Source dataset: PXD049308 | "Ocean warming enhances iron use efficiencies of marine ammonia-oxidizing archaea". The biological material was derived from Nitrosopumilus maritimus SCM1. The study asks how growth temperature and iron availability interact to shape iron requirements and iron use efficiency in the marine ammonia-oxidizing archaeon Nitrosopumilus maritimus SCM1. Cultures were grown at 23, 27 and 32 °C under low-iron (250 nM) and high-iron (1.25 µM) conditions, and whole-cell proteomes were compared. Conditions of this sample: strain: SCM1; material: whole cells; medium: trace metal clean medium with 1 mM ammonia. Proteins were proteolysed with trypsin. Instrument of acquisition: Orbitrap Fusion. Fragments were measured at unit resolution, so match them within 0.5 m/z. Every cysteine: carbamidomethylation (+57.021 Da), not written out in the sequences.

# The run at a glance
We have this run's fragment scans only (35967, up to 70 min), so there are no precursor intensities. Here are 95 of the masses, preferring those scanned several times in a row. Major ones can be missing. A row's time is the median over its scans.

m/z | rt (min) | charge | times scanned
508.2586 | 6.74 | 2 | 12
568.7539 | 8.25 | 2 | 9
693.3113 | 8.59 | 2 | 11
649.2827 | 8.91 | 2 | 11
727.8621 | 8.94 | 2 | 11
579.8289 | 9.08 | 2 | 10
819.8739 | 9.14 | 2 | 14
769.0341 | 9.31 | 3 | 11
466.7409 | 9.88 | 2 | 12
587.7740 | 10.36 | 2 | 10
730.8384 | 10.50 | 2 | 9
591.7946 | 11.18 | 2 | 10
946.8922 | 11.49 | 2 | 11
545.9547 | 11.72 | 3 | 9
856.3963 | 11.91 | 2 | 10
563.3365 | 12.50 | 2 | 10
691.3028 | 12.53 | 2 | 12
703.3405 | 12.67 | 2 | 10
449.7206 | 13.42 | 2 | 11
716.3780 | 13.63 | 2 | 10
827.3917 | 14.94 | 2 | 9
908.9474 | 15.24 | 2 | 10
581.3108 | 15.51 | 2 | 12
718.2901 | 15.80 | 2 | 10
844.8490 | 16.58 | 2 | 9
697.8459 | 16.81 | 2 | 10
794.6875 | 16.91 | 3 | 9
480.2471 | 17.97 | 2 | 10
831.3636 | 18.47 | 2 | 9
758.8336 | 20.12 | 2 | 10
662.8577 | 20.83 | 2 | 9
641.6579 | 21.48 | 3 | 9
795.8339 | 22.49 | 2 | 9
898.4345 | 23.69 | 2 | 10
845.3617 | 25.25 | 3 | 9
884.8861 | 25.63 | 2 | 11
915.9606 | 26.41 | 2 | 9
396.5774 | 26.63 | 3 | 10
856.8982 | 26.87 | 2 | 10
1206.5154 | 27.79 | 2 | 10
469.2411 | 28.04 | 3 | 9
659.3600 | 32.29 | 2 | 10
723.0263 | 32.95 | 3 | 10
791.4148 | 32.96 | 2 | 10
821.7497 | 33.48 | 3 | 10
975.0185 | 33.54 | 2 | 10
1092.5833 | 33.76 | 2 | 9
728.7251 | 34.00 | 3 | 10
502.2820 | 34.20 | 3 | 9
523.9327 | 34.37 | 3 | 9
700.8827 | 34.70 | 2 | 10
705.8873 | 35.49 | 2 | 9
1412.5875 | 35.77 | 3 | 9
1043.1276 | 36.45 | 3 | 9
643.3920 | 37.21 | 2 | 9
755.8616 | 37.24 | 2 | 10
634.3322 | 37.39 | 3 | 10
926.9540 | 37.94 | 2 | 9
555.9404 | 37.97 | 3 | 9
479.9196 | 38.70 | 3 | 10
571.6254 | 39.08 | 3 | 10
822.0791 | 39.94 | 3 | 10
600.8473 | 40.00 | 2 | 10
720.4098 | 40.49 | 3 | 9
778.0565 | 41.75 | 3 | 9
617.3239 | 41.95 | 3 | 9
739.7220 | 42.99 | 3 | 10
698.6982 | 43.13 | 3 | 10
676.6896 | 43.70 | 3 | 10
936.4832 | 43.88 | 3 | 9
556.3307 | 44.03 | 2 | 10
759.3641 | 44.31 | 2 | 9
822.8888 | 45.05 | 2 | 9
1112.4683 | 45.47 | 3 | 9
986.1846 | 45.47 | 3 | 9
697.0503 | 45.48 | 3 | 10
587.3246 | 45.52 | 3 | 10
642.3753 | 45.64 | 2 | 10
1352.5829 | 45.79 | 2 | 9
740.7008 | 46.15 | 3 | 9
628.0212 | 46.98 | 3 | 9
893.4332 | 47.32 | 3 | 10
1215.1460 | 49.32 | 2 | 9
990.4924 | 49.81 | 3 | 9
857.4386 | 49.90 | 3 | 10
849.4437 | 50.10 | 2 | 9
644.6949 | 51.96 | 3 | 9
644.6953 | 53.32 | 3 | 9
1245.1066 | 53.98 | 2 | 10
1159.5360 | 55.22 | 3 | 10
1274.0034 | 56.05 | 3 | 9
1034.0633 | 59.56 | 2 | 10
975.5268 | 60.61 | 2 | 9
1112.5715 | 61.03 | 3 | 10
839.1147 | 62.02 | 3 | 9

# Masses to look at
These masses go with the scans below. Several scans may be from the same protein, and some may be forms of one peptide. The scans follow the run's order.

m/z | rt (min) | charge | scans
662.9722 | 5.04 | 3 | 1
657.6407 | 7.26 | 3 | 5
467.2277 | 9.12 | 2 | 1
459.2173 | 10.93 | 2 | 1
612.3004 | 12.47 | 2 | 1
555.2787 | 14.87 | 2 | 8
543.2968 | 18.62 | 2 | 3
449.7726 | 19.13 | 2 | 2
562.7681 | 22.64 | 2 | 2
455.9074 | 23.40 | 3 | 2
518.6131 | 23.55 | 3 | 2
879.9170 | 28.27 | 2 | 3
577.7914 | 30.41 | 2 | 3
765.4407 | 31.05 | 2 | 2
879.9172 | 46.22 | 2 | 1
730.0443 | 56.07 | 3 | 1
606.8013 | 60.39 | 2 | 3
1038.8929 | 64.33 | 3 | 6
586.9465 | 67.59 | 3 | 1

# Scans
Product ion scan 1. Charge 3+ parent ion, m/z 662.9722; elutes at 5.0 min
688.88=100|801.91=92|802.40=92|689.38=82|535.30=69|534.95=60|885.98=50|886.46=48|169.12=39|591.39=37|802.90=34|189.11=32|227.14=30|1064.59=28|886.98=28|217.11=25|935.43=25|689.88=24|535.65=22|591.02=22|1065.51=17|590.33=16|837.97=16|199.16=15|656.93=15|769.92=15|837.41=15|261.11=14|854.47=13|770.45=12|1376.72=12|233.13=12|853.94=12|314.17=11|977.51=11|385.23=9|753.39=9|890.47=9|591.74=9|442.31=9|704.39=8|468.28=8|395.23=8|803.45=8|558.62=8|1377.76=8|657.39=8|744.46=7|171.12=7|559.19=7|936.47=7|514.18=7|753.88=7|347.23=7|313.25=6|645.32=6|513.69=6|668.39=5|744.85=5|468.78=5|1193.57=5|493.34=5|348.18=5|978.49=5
Peptide: SEPAPEPSKEPQM(+15.99)SEAEK, firm, 99%
Protein: Uncharacterized protein (Nmar_0056, A9A547)
Peaks accounted for:
347.23  y3
935.43  y8
468.28  y8^2+
1064.59  y9
1376.72  y12
688.88  y12^2+
753.39  y13^2+
801.91  y14^2+
535.30  y14^3+
837.41  y15^2+
558.62  y15^3+
885.98  y16^2+
591.39  y16^3+
217.11  b2
314.17  b3
385.23  b4
744.46  y13-H2O^2+
199.16  b2-H2O
189.11  a2
936.47  y8 isotope
1065.51  y9 isotope
1377.76  y12 isotope

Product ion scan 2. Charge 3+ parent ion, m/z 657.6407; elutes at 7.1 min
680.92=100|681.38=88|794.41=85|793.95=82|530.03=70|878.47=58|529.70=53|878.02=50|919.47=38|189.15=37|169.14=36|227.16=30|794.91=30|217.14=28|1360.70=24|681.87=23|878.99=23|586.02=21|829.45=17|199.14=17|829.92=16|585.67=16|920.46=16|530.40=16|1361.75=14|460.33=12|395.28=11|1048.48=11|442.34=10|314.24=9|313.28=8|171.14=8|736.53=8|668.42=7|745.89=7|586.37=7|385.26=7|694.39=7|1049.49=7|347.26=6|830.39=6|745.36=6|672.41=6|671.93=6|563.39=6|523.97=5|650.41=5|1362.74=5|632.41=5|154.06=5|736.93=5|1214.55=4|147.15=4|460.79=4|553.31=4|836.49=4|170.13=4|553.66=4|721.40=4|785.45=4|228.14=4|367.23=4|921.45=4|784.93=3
Against scan 1, the neutral mass is about 15.99 Da lighter. Recurring here: scan 1's b2, b3, b4 and y3. Shifted by that mass, divided by the ion's charge: scan 1's y8 to 919.47, y8^2+ to 460.33, y9 to 1048.48, y12 to 1360.70, y12^2+ to 680.92.
Peptide: SEPAPEPSKEPQMSEAEK, firm, 99%
Protein: Uncharacterized protein (Nmar_0056, A9A547)
Peaks accounted for:
147.15  y1
347.26  y3
563.39  y5
694.39  y6
919.47  y8
460.33  y8^2+
1048.48  y9
632.41  y11^2+
1360.70  y12
680.92  y12^2+
745.36  y13^2+
793.95  y14^2+
530.03  y14^3+
829.45  y15^2+
878.02  y16^2+
586.02  y16^3+
217.14  b2
314.24  b3
385.26  b4
671.93  y12-H2O^2+
736.53  y13-H2O^2+
784.93  y14-H2O^2+
199.14  b2-H2O
367.23  b4-H2O
189.15  a2
920.46  y8 isotope
1049.49  y9 isotope
1361.75  y12 isotope

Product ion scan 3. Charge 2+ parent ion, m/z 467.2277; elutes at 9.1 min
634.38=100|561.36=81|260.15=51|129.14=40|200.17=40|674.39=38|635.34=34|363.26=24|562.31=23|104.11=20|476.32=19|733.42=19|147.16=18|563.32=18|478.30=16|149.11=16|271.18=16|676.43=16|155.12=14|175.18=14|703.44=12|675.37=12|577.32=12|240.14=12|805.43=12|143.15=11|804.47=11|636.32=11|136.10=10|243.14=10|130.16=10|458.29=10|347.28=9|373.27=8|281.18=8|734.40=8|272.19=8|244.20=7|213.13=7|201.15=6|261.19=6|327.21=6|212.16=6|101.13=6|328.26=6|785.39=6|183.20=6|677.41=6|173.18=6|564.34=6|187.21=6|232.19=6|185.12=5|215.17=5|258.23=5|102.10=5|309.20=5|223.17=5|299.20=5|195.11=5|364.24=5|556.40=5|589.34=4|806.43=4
Peptide: MQLPSSDR, firm, 98%
Protein: Uncharacterized protein (Nmar_0056, A9A547)
Peaks accounted for:
175.18  y1
561.36  y5
281.18  y5^2+
674.39  y6
260.15  b2
373.27  b3
785.39  y7-NH3
243.14  b2-NH3
232.19  a2
458.29  precursor-H2O^2+
562.31  y5 isotope
675.37  y6 isotope

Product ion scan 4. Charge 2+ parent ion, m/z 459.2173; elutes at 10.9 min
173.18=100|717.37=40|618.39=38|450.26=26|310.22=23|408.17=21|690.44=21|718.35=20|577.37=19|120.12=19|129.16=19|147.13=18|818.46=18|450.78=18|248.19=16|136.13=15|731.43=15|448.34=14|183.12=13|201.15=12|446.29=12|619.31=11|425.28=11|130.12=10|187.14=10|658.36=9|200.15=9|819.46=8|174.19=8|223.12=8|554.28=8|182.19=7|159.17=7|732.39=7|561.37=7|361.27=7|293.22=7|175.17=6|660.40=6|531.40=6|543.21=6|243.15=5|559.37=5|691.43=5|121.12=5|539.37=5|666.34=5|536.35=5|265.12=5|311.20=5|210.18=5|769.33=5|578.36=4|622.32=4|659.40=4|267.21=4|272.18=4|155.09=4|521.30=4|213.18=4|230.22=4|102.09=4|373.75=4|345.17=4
Peptide: SIYEDYK, firm, 99%
Protein: Tryptophan--tRNA ligase (Nmar_1490, A9A4T2)
Peaks accounted for:
147.13  y1
310.22  y2
425.28  y3
554.28  y4
717.37  y5
201.15  b2
129.16  y1-H2O
293.22  y2-NH3
408.17  y3-NH3
536.35  y4-H2O
183.12  b2-H2O
173.18  a2
450.26  precursor-H2O^2+
136.13  immonium Y
718.35  y5 isotope

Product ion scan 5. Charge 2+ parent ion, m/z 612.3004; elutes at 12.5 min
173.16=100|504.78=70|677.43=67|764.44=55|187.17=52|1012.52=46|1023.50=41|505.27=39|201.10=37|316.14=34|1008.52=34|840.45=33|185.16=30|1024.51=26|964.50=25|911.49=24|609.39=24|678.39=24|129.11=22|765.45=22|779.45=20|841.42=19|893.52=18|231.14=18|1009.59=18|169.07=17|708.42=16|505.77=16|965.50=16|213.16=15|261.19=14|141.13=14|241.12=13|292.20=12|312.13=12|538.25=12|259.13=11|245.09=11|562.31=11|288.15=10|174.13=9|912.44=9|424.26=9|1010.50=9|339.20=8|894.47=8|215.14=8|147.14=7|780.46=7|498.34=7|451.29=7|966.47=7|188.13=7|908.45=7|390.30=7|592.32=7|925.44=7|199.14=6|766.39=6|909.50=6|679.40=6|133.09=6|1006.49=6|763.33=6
Peptide: SIDEAVANYKN, firm, 99%
Protein: GRAM domain-containing protein (Nmar_1532, A9A4X4)
Peaks accounted for:
133.09  y1
261.19  y2
424.26  y3
538.25  y4
609.39  y5
708.42  y6
779.45  y7
390.30  y7^2+
908.45  y8
1023.50  y9
201.10  b2
316.14  b3
592.32  y5-NH3
1006.49  y9-NH3
498.34  b5-H2O
173.16  a2
288.15  a3
780.46  y7 isotope
1024.51  y9 isotope

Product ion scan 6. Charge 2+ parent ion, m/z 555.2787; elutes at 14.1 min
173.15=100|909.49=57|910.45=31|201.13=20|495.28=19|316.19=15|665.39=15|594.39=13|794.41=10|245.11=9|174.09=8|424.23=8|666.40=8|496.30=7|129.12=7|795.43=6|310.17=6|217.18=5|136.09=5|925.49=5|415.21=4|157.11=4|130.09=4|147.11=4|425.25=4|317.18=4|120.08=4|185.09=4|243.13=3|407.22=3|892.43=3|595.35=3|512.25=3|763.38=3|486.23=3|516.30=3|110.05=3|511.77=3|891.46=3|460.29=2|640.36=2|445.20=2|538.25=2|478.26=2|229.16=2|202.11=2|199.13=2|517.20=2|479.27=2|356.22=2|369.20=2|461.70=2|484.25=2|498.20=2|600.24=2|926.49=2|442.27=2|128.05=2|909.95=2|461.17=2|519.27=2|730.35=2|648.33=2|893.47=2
Against scan 5, the neutral mass is about 114.04 Da lighter. Shared peaks include scan 5's b2 and b3. Shifted by that mass: that scan's y2 to 147.11 (y1 here), y3 to 310.17 (y2 here), y4 to 424.23 (y3 here), y5 to 495.28 (y4 here), y6 to 594.39 (y5 here).
Peptide: SIDEAVANYK, firm, 99%
Protein: GRAM domain-containing protein (Nmar_1532, A9A4X4)
Peaks accounted for:
147.11  y1
310.17  y2
424.23  y3
495.28  y4
594.39  y5
665.39  y6
794.41  y7
909.49  y8
511.77  y9^2+
201.13  b2
316.19  b3
445.20  b4
516.30  b5
129.12  y1-H2O
407.22  y3-NH3
478.26  y4-NH3
891.46  y8-H2O
892.43  y8-NH3
498.20  b5-H2O
173.15  a2
136.09  immonium Y
496.30  y4 isotope
595.35  y5 isotope
666.40  y6 isotope
795.43  y7 isotope
893.47  y8-NH3 isotope

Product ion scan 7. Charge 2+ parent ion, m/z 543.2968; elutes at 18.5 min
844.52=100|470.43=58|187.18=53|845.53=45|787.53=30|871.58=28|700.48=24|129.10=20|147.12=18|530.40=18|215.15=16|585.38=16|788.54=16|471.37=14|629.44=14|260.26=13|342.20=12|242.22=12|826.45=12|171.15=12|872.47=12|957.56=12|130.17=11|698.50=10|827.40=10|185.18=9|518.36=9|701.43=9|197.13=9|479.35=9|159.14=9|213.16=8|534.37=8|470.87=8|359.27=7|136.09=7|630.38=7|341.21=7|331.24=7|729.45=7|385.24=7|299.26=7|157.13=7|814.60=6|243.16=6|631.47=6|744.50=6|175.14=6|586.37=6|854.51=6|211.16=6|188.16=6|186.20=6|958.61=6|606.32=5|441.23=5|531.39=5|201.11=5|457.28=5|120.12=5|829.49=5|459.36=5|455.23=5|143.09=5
Peptide: GALGSDDPIIK, firm, 99%
Protein: Membrane protein-like protein (Nmar_0404, A9A5A1)
Peaks accounted for:
147.12  y1
260.26  y2
470.43  y4
585.38  y5
700.48  y6
787.53  y7
844.52  y8
957.56  y9
479.35  y9^2+
129.10  b2
242.22  b3
299.26  b4
826.45  b9
534.37  precursor-H2O^2+
586.37  y5 isotope
701.43  y6 isotope
788.54  y7 isotope
845.53  y8 isotope
958.61  y9 isotope

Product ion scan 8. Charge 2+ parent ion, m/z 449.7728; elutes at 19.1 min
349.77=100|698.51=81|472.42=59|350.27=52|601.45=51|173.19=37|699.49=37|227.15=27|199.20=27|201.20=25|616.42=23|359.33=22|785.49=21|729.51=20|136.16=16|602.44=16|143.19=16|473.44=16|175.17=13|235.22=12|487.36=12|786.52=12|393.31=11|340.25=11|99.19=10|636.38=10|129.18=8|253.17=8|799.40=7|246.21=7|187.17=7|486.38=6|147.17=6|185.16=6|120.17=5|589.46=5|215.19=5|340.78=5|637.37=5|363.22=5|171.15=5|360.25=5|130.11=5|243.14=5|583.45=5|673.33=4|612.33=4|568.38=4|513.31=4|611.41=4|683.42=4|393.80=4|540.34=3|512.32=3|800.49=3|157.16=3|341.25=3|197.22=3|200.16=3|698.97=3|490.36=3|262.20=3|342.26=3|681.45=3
Peptide: ISPELLAR, firm, 99%
Protein: Tryptophan--tRNA ligase (Nmar_1490, A9A4T2)
Peaks accounted for:
175.17  y1
246.21  y2
359.33  y3
472.42  y4
601.45  y5
698.51  y6
349.77  y6^2+
785.49  y7
393.31  y7^2+
201.20  b2
540.34  b5
157.16  y1-H2O
583.45  y5-H2O
681.45  y6-NH3
173.19  a2
360.25  y3 isotope
473.44  y4 isotope
602.44  y5 isotope
786.52  y7 isotope

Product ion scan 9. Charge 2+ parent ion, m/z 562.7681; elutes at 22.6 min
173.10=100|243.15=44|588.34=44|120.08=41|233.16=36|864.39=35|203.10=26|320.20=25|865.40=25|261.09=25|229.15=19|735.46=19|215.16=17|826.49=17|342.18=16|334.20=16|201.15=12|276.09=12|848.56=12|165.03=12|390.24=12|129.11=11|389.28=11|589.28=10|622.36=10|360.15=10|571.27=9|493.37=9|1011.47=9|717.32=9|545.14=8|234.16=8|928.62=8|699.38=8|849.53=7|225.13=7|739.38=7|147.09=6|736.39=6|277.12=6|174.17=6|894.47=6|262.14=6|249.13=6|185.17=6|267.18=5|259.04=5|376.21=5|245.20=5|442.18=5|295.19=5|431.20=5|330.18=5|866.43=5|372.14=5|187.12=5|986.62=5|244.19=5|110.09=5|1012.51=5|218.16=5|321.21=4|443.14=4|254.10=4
Peptide: IFFEPDDNK, firm, 99%
Protein: Tryptophan--tRNA ligase (Nmar_1490, A9A4T2)
Peaks accounted for:
147.09  y1
376.21  y3
588.34  y5
717.32  y6
864.39  y7
1011.47  y8
129.11  y1-H2O
571.27  y5-NH3
699.38  y6-H2O
390.24  b3-H2O
233.16  a2
243.15  y2-H2O or b2-H2O
261.09  y2 or b2
120.08  immonium F
589.28  y5 isotope
865.40  y7 isotope
1012.51  y8 isotope

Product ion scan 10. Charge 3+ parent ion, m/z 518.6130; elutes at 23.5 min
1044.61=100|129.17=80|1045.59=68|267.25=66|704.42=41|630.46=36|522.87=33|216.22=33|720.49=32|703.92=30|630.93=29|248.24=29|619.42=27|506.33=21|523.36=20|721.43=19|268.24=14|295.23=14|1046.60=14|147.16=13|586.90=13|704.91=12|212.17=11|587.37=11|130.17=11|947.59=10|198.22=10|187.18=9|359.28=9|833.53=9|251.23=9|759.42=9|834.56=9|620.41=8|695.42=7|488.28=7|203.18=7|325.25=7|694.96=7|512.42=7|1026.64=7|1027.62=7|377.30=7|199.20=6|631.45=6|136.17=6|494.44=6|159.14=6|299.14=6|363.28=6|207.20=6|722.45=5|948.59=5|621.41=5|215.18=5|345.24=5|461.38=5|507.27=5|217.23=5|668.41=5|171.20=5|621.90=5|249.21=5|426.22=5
Peptide: FFSKPNLTLEETK, firm, 99%
Protein: Tryptophan--tRNA ligase (Nmar_1490, A9A4T2)
Peaks accounted for:
147.16  y1
248.24  y2
377.30  y3
506.33  y4
619.42  y5
720.49  y6
833.53  y7
947.59  y8
1044.61  y9
522.87  y9^2+
586.90  y10^2+
630.46  y11^2+
703.92  y12^2+
295.23  b2
129.17  y1-H2O
359.28  y3-H2O
488.28  y4-H2O
1026.64  y9-H2O
694.96  y12-H2O^2+
267.25  a2
507.27  y4 isotope
620.41  y5 isotope
948.59  y8 isotope
1045.59  y9 isotope

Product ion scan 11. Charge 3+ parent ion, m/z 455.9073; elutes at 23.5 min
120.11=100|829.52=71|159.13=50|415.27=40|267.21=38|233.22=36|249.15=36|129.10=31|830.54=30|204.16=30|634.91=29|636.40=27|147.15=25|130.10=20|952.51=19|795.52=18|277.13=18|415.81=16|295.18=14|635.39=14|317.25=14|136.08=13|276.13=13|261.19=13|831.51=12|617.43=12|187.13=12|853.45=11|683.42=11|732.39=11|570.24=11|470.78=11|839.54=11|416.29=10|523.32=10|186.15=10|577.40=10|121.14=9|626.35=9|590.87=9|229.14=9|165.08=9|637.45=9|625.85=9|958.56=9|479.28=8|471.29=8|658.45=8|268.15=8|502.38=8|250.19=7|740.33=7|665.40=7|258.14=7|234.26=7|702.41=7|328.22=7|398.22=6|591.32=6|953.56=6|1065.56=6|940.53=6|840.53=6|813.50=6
Against scan 9, this peptide measures about 241.18 Da heavier. Shared peaks include scan 9's y1. Moved by the same mass: that scan's y3 to 617.43 (y5 here), y5 to 829.52 (y7 here), y6 to 958.56 (y8 here).
Peptide: IFFEPDDNKLK, firm, 99%
Protein: Tryptophan--tRNA ligase (Nmar_1490, A9A4T2)
Peaks accounted for:
147.15  y1
502.38  y4
617.43  y5
732.39  y6
829.52  y7
415.27  y7^2+
958.56  y8
261.19  b2
129.10  y1-H2O
940.53  y8-H2O
470.78  y8-H2O^2+
233.22  a2
120.11  immonium F
830.54  y7 isotope

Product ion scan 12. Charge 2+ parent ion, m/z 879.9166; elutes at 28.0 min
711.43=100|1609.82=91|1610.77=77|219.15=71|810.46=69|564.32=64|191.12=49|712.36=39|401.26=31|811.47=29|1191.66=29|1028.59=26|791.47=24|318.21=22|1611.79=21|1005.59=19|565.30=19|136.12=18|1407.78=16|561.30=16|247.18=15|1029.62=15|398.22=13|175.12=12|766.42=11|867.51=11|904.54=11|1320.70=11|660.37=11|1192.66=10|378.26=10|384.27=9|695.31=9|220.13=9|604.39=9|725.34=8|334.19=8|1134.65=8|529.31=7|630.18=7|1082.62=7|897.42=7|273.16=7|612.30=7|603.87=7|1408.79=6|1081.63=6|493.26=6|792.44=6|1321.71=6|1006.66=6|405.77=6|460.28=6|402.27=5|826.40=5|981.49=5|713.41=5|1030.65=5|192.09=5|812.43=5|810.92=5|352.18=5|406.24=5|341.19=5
Peptide: TSYSEGETIMVTGEVR, good, 90%
Protein: PEFG-CTERM sorting domain-containing protein (Nmar_0345, A9A457)
Peaks accounted for:
175.12  y1
460.28  y4
561.30  y5
660.37  y6
791.47  y7
904.54  y8
1005.59  y9
1134.65  y10
1191.66  y11
1320.70  y12
1407.78  y13
352.18  b3
334.19  b3-H2O
1081.63  b10-H2O
136.12  immonium Y
792.44  y7 isotope
1006.66  y9 isotope
1192.66  y11 isotope
1321.71  y12 isotope
1408.79  y13 isotope

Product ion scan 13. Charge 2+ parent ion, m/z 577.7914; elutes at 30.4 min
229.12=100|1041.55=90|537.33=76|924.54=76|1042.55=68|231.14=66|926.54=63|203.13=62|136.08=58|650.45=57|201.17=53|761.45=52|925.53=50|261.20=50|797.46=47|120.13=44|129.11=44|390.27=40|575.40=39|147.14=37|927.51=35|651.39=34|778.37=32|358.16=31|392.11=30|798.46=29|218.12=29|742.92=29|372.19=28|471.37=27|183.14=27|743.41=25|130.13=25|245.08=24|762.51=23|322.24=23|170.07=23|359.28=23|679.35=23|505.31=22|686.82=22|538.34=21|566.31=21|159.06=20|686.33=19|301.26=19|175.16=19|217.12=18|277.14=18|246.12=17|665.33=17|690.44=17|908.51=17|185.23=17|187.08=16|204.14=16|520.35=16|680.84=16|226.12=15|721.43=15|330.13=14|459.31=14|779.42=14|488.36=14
Peptide: IDEFLFENK, firm, 99%
Protein: Tryptophan--tRNA ligase (Nmar_1490, A9A4T2)
Peaks accounted for:
147.14  y1
261.20  y2
390.27  y3
537.33  y4
650.45  y5
797.46  y6
926.54  y7
1041.55  y8
229.12  b2
358.16  b3
505.31  b4
129.11  y1-H2O
372.19  y3-H2O
908.51  y7-H2O
201.17  a2
330.13  a3
120.13  immonium F
538.34  y4 isotope
798.46  y6 isotope
927.51  y7 isotope
1042.55  y8 isotope

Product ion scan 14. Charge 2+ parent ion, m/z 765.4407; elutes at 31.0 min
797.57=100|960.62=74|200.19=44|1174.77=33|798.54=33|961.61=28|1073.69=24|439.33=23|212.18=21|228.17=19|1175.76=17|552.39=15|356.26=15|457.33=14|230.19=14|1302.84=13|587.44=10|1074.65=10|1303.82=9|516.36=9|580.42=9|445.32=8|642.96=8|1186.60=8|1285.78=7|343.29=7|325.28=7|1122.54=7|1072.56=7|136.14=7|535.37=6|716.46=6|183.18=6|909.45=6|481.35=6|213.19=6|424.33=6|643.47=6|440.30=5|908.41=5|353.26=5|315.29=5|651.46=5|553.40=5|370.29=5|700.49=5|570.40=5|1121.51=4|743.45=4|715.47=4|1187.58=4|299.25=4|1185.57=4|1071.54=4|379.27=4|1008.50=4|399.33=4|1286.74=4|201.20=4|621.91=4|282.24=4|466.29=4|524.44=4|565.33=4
Peptide: NIQTLYPIAAQVAK, firm, 99%
Protein: Tryptophan--tRNA ligase (Nmar_1490, A9A4T2)
Peaks accounted for:
445.32  y4
516.36  y5
587.44  y6
700.49  y7
797.57  y8
399.33  y8^2+
960.62  y9
1073.69  y10
1174.77  y11
1302.84  y12
228.17  b2
356.26  b3
457.33  b4
299.25  y3-H2O
1285.78  y12-NH3
642.96  y12-H2O^2+
439.33  b4-H2O
552.39  b5-H2O
715.47  b6-H2O
716.46  b6-NH3
200.19  a2
136.14  immonium Y
798.54  y8 isotope
961.61  y9 isotope
1074.65  y10 isotope
1175.76  y11 isotope
1286.74  y12-NH3 isotope
1303.82  y12 isotope

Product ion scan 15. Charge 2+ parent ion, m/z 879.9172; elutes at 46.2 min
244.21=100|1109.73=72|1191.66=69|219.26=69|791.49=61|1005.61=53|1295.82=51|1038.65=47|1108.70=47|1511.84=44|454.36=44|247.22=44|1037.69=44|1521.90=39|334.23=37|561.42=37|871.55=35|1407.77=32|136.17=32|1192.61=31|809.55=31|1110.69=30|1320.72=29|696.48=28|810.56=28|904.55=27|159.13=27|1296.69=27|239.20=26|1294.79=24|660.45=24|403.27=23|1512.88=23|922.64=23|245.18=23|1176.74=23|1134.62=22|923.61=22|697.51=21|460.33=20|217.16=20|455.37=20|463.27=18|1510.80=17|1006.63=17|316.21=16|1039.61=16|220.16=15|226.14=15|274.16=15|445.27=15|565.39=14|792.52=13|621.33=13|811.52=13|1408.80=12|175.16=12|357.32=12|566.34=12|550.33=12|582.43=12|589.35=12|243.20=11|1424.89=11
Same precursor as scan 12, but 18 min later. Shared peaks include that scan's y6, y7, y8, y9, y10, y11, y12 and y13.
Peptide: TSYSEGETIMVTGEVR, firm, 99%
Protein: PEFG-CTERM sorting domain-containing protein (Nmar_0345, A9A457)
Peaks accounted for:
175.16  y1
274.16  y2
403.27  y3
460.33  y4
561.42  y5
660.45  y6
791.49  y7
904.55  y8
1005.61  y9
1134.62  y10
1191.66  y11
1320.72  y12
1407.77  y13
334.23  b3-H2O
550.33  b5-H2O
136.17  immonium Y
792.52  y7 isotope
1006.63  y9 isotope
1192.61  y11 isotope
1408.80  y13 isotope

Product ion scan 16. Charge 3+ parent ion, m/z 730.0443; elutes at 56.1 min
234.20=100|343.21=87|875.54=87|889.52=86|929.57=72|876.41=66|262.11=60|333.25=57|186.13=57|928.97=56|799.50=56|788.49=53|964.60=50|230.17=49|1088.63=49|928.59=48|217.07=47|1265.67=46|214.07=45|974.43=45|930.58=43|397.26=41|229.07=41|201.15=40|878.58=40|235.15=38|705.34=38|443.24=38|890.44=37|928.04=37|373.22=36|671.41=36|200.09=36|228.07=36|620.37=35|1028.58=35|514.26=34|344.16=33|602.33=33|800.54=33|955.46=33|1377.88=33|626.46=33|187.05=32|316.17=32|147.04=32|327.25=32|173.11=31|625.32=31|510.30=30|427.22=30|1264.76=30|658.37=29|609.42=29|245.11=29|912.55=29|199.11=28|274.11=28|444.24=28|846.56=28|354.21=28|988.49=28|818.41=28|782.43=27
Peptide: NFAYENALDFIALGFKPEK selected as M+1, firm, 99%
Protein: Tryptophan--tRNA ligase (Nmar_1490, A9A4T2)
Peaks accounted for:
147.04  y1
373.22  y3
705.34  y6
818.41  y7
889.52  y8
1264.76  y11
1377.88  y12
846.56  y15^2+
928.04  y16^2+
262.11  b2
333.25  b3
625.32  b5
245.11  b2-NH3
234.20  a2
782.43  y14^2+ or a7
890.44  y8 isotope

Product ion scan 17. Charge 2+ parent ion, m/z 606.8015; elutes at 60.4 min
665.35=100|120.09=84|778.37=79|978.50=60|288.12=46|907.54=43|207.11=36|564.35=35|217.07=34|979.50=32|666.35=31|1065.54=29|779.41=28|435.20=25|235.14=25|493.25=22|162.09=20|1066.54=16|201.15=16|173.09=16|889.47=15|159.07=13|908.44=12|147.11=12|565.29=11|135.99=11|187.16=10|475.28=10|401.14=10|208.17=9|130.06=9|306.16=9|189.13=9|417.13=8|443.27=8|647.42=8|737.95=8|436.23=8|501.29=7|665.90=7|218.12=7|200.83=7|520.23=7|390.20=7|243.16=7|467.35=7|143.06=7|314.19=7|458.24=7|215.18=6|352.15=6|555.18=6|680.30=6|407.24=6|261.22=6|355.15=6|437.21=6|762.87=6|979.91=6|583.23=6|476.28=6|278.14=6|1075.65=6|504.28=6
Peptide: FSAEITAGGTMK, firm, 99%
Protein: PEFG-CTERM sorting domain-containing protein (Nmar_0345, A9A457)
Peaks accounted for:
147.11  y1
436.23  y4
493.25  y5
564.35  y6
665.35  y7
778.37  y8
907.54  y9
978.50  y10
1065.54  y11
235.14  b2
306.16  b3
435.20  b4
1066.54  b11
130.06  y1-NH3
261.22  y2-NH3
475.28  y5-H2O
647.42  y7-H2O
889.47  y9-H2O
217.07  b2-H2O
288.12  b3-H2O
417.13  b4-H2O
207.11  a2
407.24  a4
520.23  a5
565.29  y6 isotope
779.41  y8 isotope
908.44  y9 isotope
979.50  y10 isotope

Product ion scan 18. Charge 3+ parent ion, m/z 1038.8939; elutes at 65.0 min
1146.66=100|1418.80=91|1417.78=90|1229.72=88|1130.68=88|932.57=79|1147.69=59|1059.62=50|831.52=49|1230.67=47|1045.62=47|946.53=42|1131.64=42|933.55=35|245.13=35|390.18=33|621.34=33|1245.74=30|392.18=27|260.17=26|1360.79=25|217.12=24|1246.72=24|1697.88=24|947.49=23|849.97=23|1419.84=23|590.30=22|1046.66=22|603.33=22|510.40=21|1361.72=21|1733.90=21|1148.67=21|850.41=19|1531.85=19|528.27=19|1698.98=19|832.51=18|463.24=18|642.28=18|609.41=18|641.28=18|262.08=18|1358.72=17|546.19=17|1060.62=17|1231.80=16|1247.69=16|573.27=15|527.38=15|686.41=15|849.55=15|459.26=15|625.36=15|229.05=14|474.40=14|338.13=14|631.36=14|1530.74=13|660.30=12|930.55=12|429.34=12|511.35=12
Peptide: DLYAGTPVSLIVTSPNGSIVAIDQITVGADK, good, 90%
Protein: PEFG-CTERM sorting domain-containing protein (Nmar_0345, A9A457)
Peaks accounted for:
262.08  y2
390.18  y4
590.30  y6
831.52  y8
946.53  y9
1059.62  y10
1697.88  y17
849.55  y17^2+
229.05  b2
392.18  b3
463.24  b4
621.34  b6
1417.78  b14
573.27  y6-NH3
686.41  y7-NH3
603.33  b6-H2O
245.13  y2-NH3 or y5^2+
1130.68  y11 or b11
1229.72  y12 or b12
832.51  y8 isotope
947.49  y9 isotope
1060.62  y10 isotope
1698.98  y17 isotope

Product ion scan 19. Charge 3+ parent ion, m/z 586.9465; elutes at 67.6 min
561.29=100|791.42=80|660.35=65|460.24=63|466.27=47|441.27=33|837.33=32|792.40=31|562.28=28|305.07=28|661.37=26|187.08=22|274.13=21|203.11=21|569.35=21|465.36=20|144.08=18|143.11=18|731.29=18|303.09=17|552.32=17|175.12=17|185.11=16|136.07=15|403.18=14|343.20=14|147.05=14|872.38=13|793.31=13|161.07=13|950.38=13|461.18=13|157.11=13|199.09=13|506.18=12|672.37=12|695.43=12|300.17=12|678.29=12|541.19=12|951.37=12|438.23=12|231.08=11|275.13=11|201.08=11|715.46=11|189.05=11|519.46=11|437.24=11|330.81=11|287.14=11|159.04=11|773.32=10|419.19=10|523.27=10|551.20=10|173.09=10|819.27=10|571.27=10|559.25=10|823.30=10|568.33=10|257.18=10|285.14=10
The same neutral mass as scan 12, at another charge, but 40 min later. Shared peaks include that scan's y1, y4, y5, y6 and y7.
Peptide: TSYSEGETIMVTGEVR, firm, 99%
Protein: PEFG-CTERM sorting domain-containing protein (Nmar_0345, A9A457)
Peaks accounted for:
175.12  y1
274.13  y2
403.18  y3
460.24  y4
561.29  y5
660.35  y6
330.81  y6^2+
791.42  y7
189.05  b2
157.11  y1-H2O
257.18  y2-NH3
837.33  b8-H2O
950.38  b9-H2O
161.07  a2
136.07  immonium Y
461.18  y4 isotope
562.28  y5 isotope
661.37  y6 isotope
792.40  y7 isotope

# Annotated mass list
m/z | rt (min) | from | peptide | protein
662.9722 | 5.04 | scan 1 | SEPAPEPSKEPQM(+15.99)SEAEK | Uncharacterized protein (A9A547)
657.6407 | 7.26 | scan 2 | SEPAPEPSKEPQMSEAEK | Uncharacterized protein (A9A547)
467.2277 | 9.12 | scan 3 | MQLPSSDR | Uncharacterized protein (A9A547)
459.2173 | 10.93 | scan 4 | SIYEDYK | Tryptophan--tRNA ligase (A9A4T2)
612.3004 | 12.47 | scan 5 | SIDEAVANYKN | GRAM domain-containing protein (A9A4X4)
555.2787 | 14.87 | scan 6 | SIDEAVANYK | GRAM domain-containing protein (A9A4X4)
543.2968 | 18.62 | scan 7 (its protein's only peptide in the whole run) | GALGSDDPIIK | Membrane protein-like protein (A9A5A1) (rests on one peptide)
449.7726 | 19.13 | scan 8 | ISPELLAR | Tryptophan--tRNA ligase (A9A4T2)
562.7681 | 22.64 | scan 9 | IFFEPDDNK | Tryptophan--tRNA ligase (A9A4T2)
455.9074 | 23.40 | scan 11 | IFFEPDDNKLK | Tryptophan--tRNA ligase (A9A4T2)
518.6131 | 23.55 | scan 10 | FFSKPNLTLEETK | Tryptophan--tRNA ligase (A9A4T2)
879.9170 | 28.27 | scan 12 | TSYSEGETIMVTGEVR | PEFG-CTERM sorting domain-containing protein (A9A457)
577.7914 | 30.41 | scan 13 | IDEFLFENK | Tryptophan--tRNA ligase (A9A4T2)
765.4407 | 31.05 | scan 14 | NIQTLYPIAAQVAK | Tryptophan--tRNA ligase (A9A4T2)
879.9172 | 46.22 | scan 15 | TSYSEGETIMVTGEVR | PEFG-CTERM sorting domain-containing protein (A9A457)
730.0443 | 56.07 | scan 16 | NFAYENALDFIALGFKPEK selected as M+1 | Tryptophan--tRNA ligase (A9A4T2)
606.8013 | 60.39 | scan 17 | FSAEITAGGTMK | PEFG-CTERM sorting domain-containing protein (A9A457)
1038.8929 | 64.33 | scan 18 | DLYAGTPVSLIVTSPNGSIVAIDQITVGADK | PEFG-CTERM sorting domain-containing protein (A9A457)
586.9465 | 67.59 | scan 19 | TSYSEGETIMVTGEVR | PEFG-CTERM sorting domain-containing protein (A9A457)

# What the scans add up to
- Scans 1, 2 and 3: 2 peptides of Uncharacterized protein (Nmar_0056, A9A547). These scans cover residues 36-53 and 114-121 of its 158 residues.
- Scans 4, 8, 9, 10, 11, 13, 14 and 16: 8 peptides of Tryptophan--tRNA ligase (Nmar_1490, A9A4T2). These scans cover residues 31-38, 118-149, 158-171, 310-327 and 362-370 of its 370 residues.
- Scans 5 and 6: 2 peptides of GRAM domain-containing protein (Nmar_1532, A9A4X4). These scans cover residues 97-107 of its 107 residues.
- Scans 12, 15, 17, 18 and 19: 3 peptides of PEFG-CTERM sorting domain-containing protein (Nmar_0345, A9A457). These scans cover residues 38-84 and 86-97 of its 279 residues.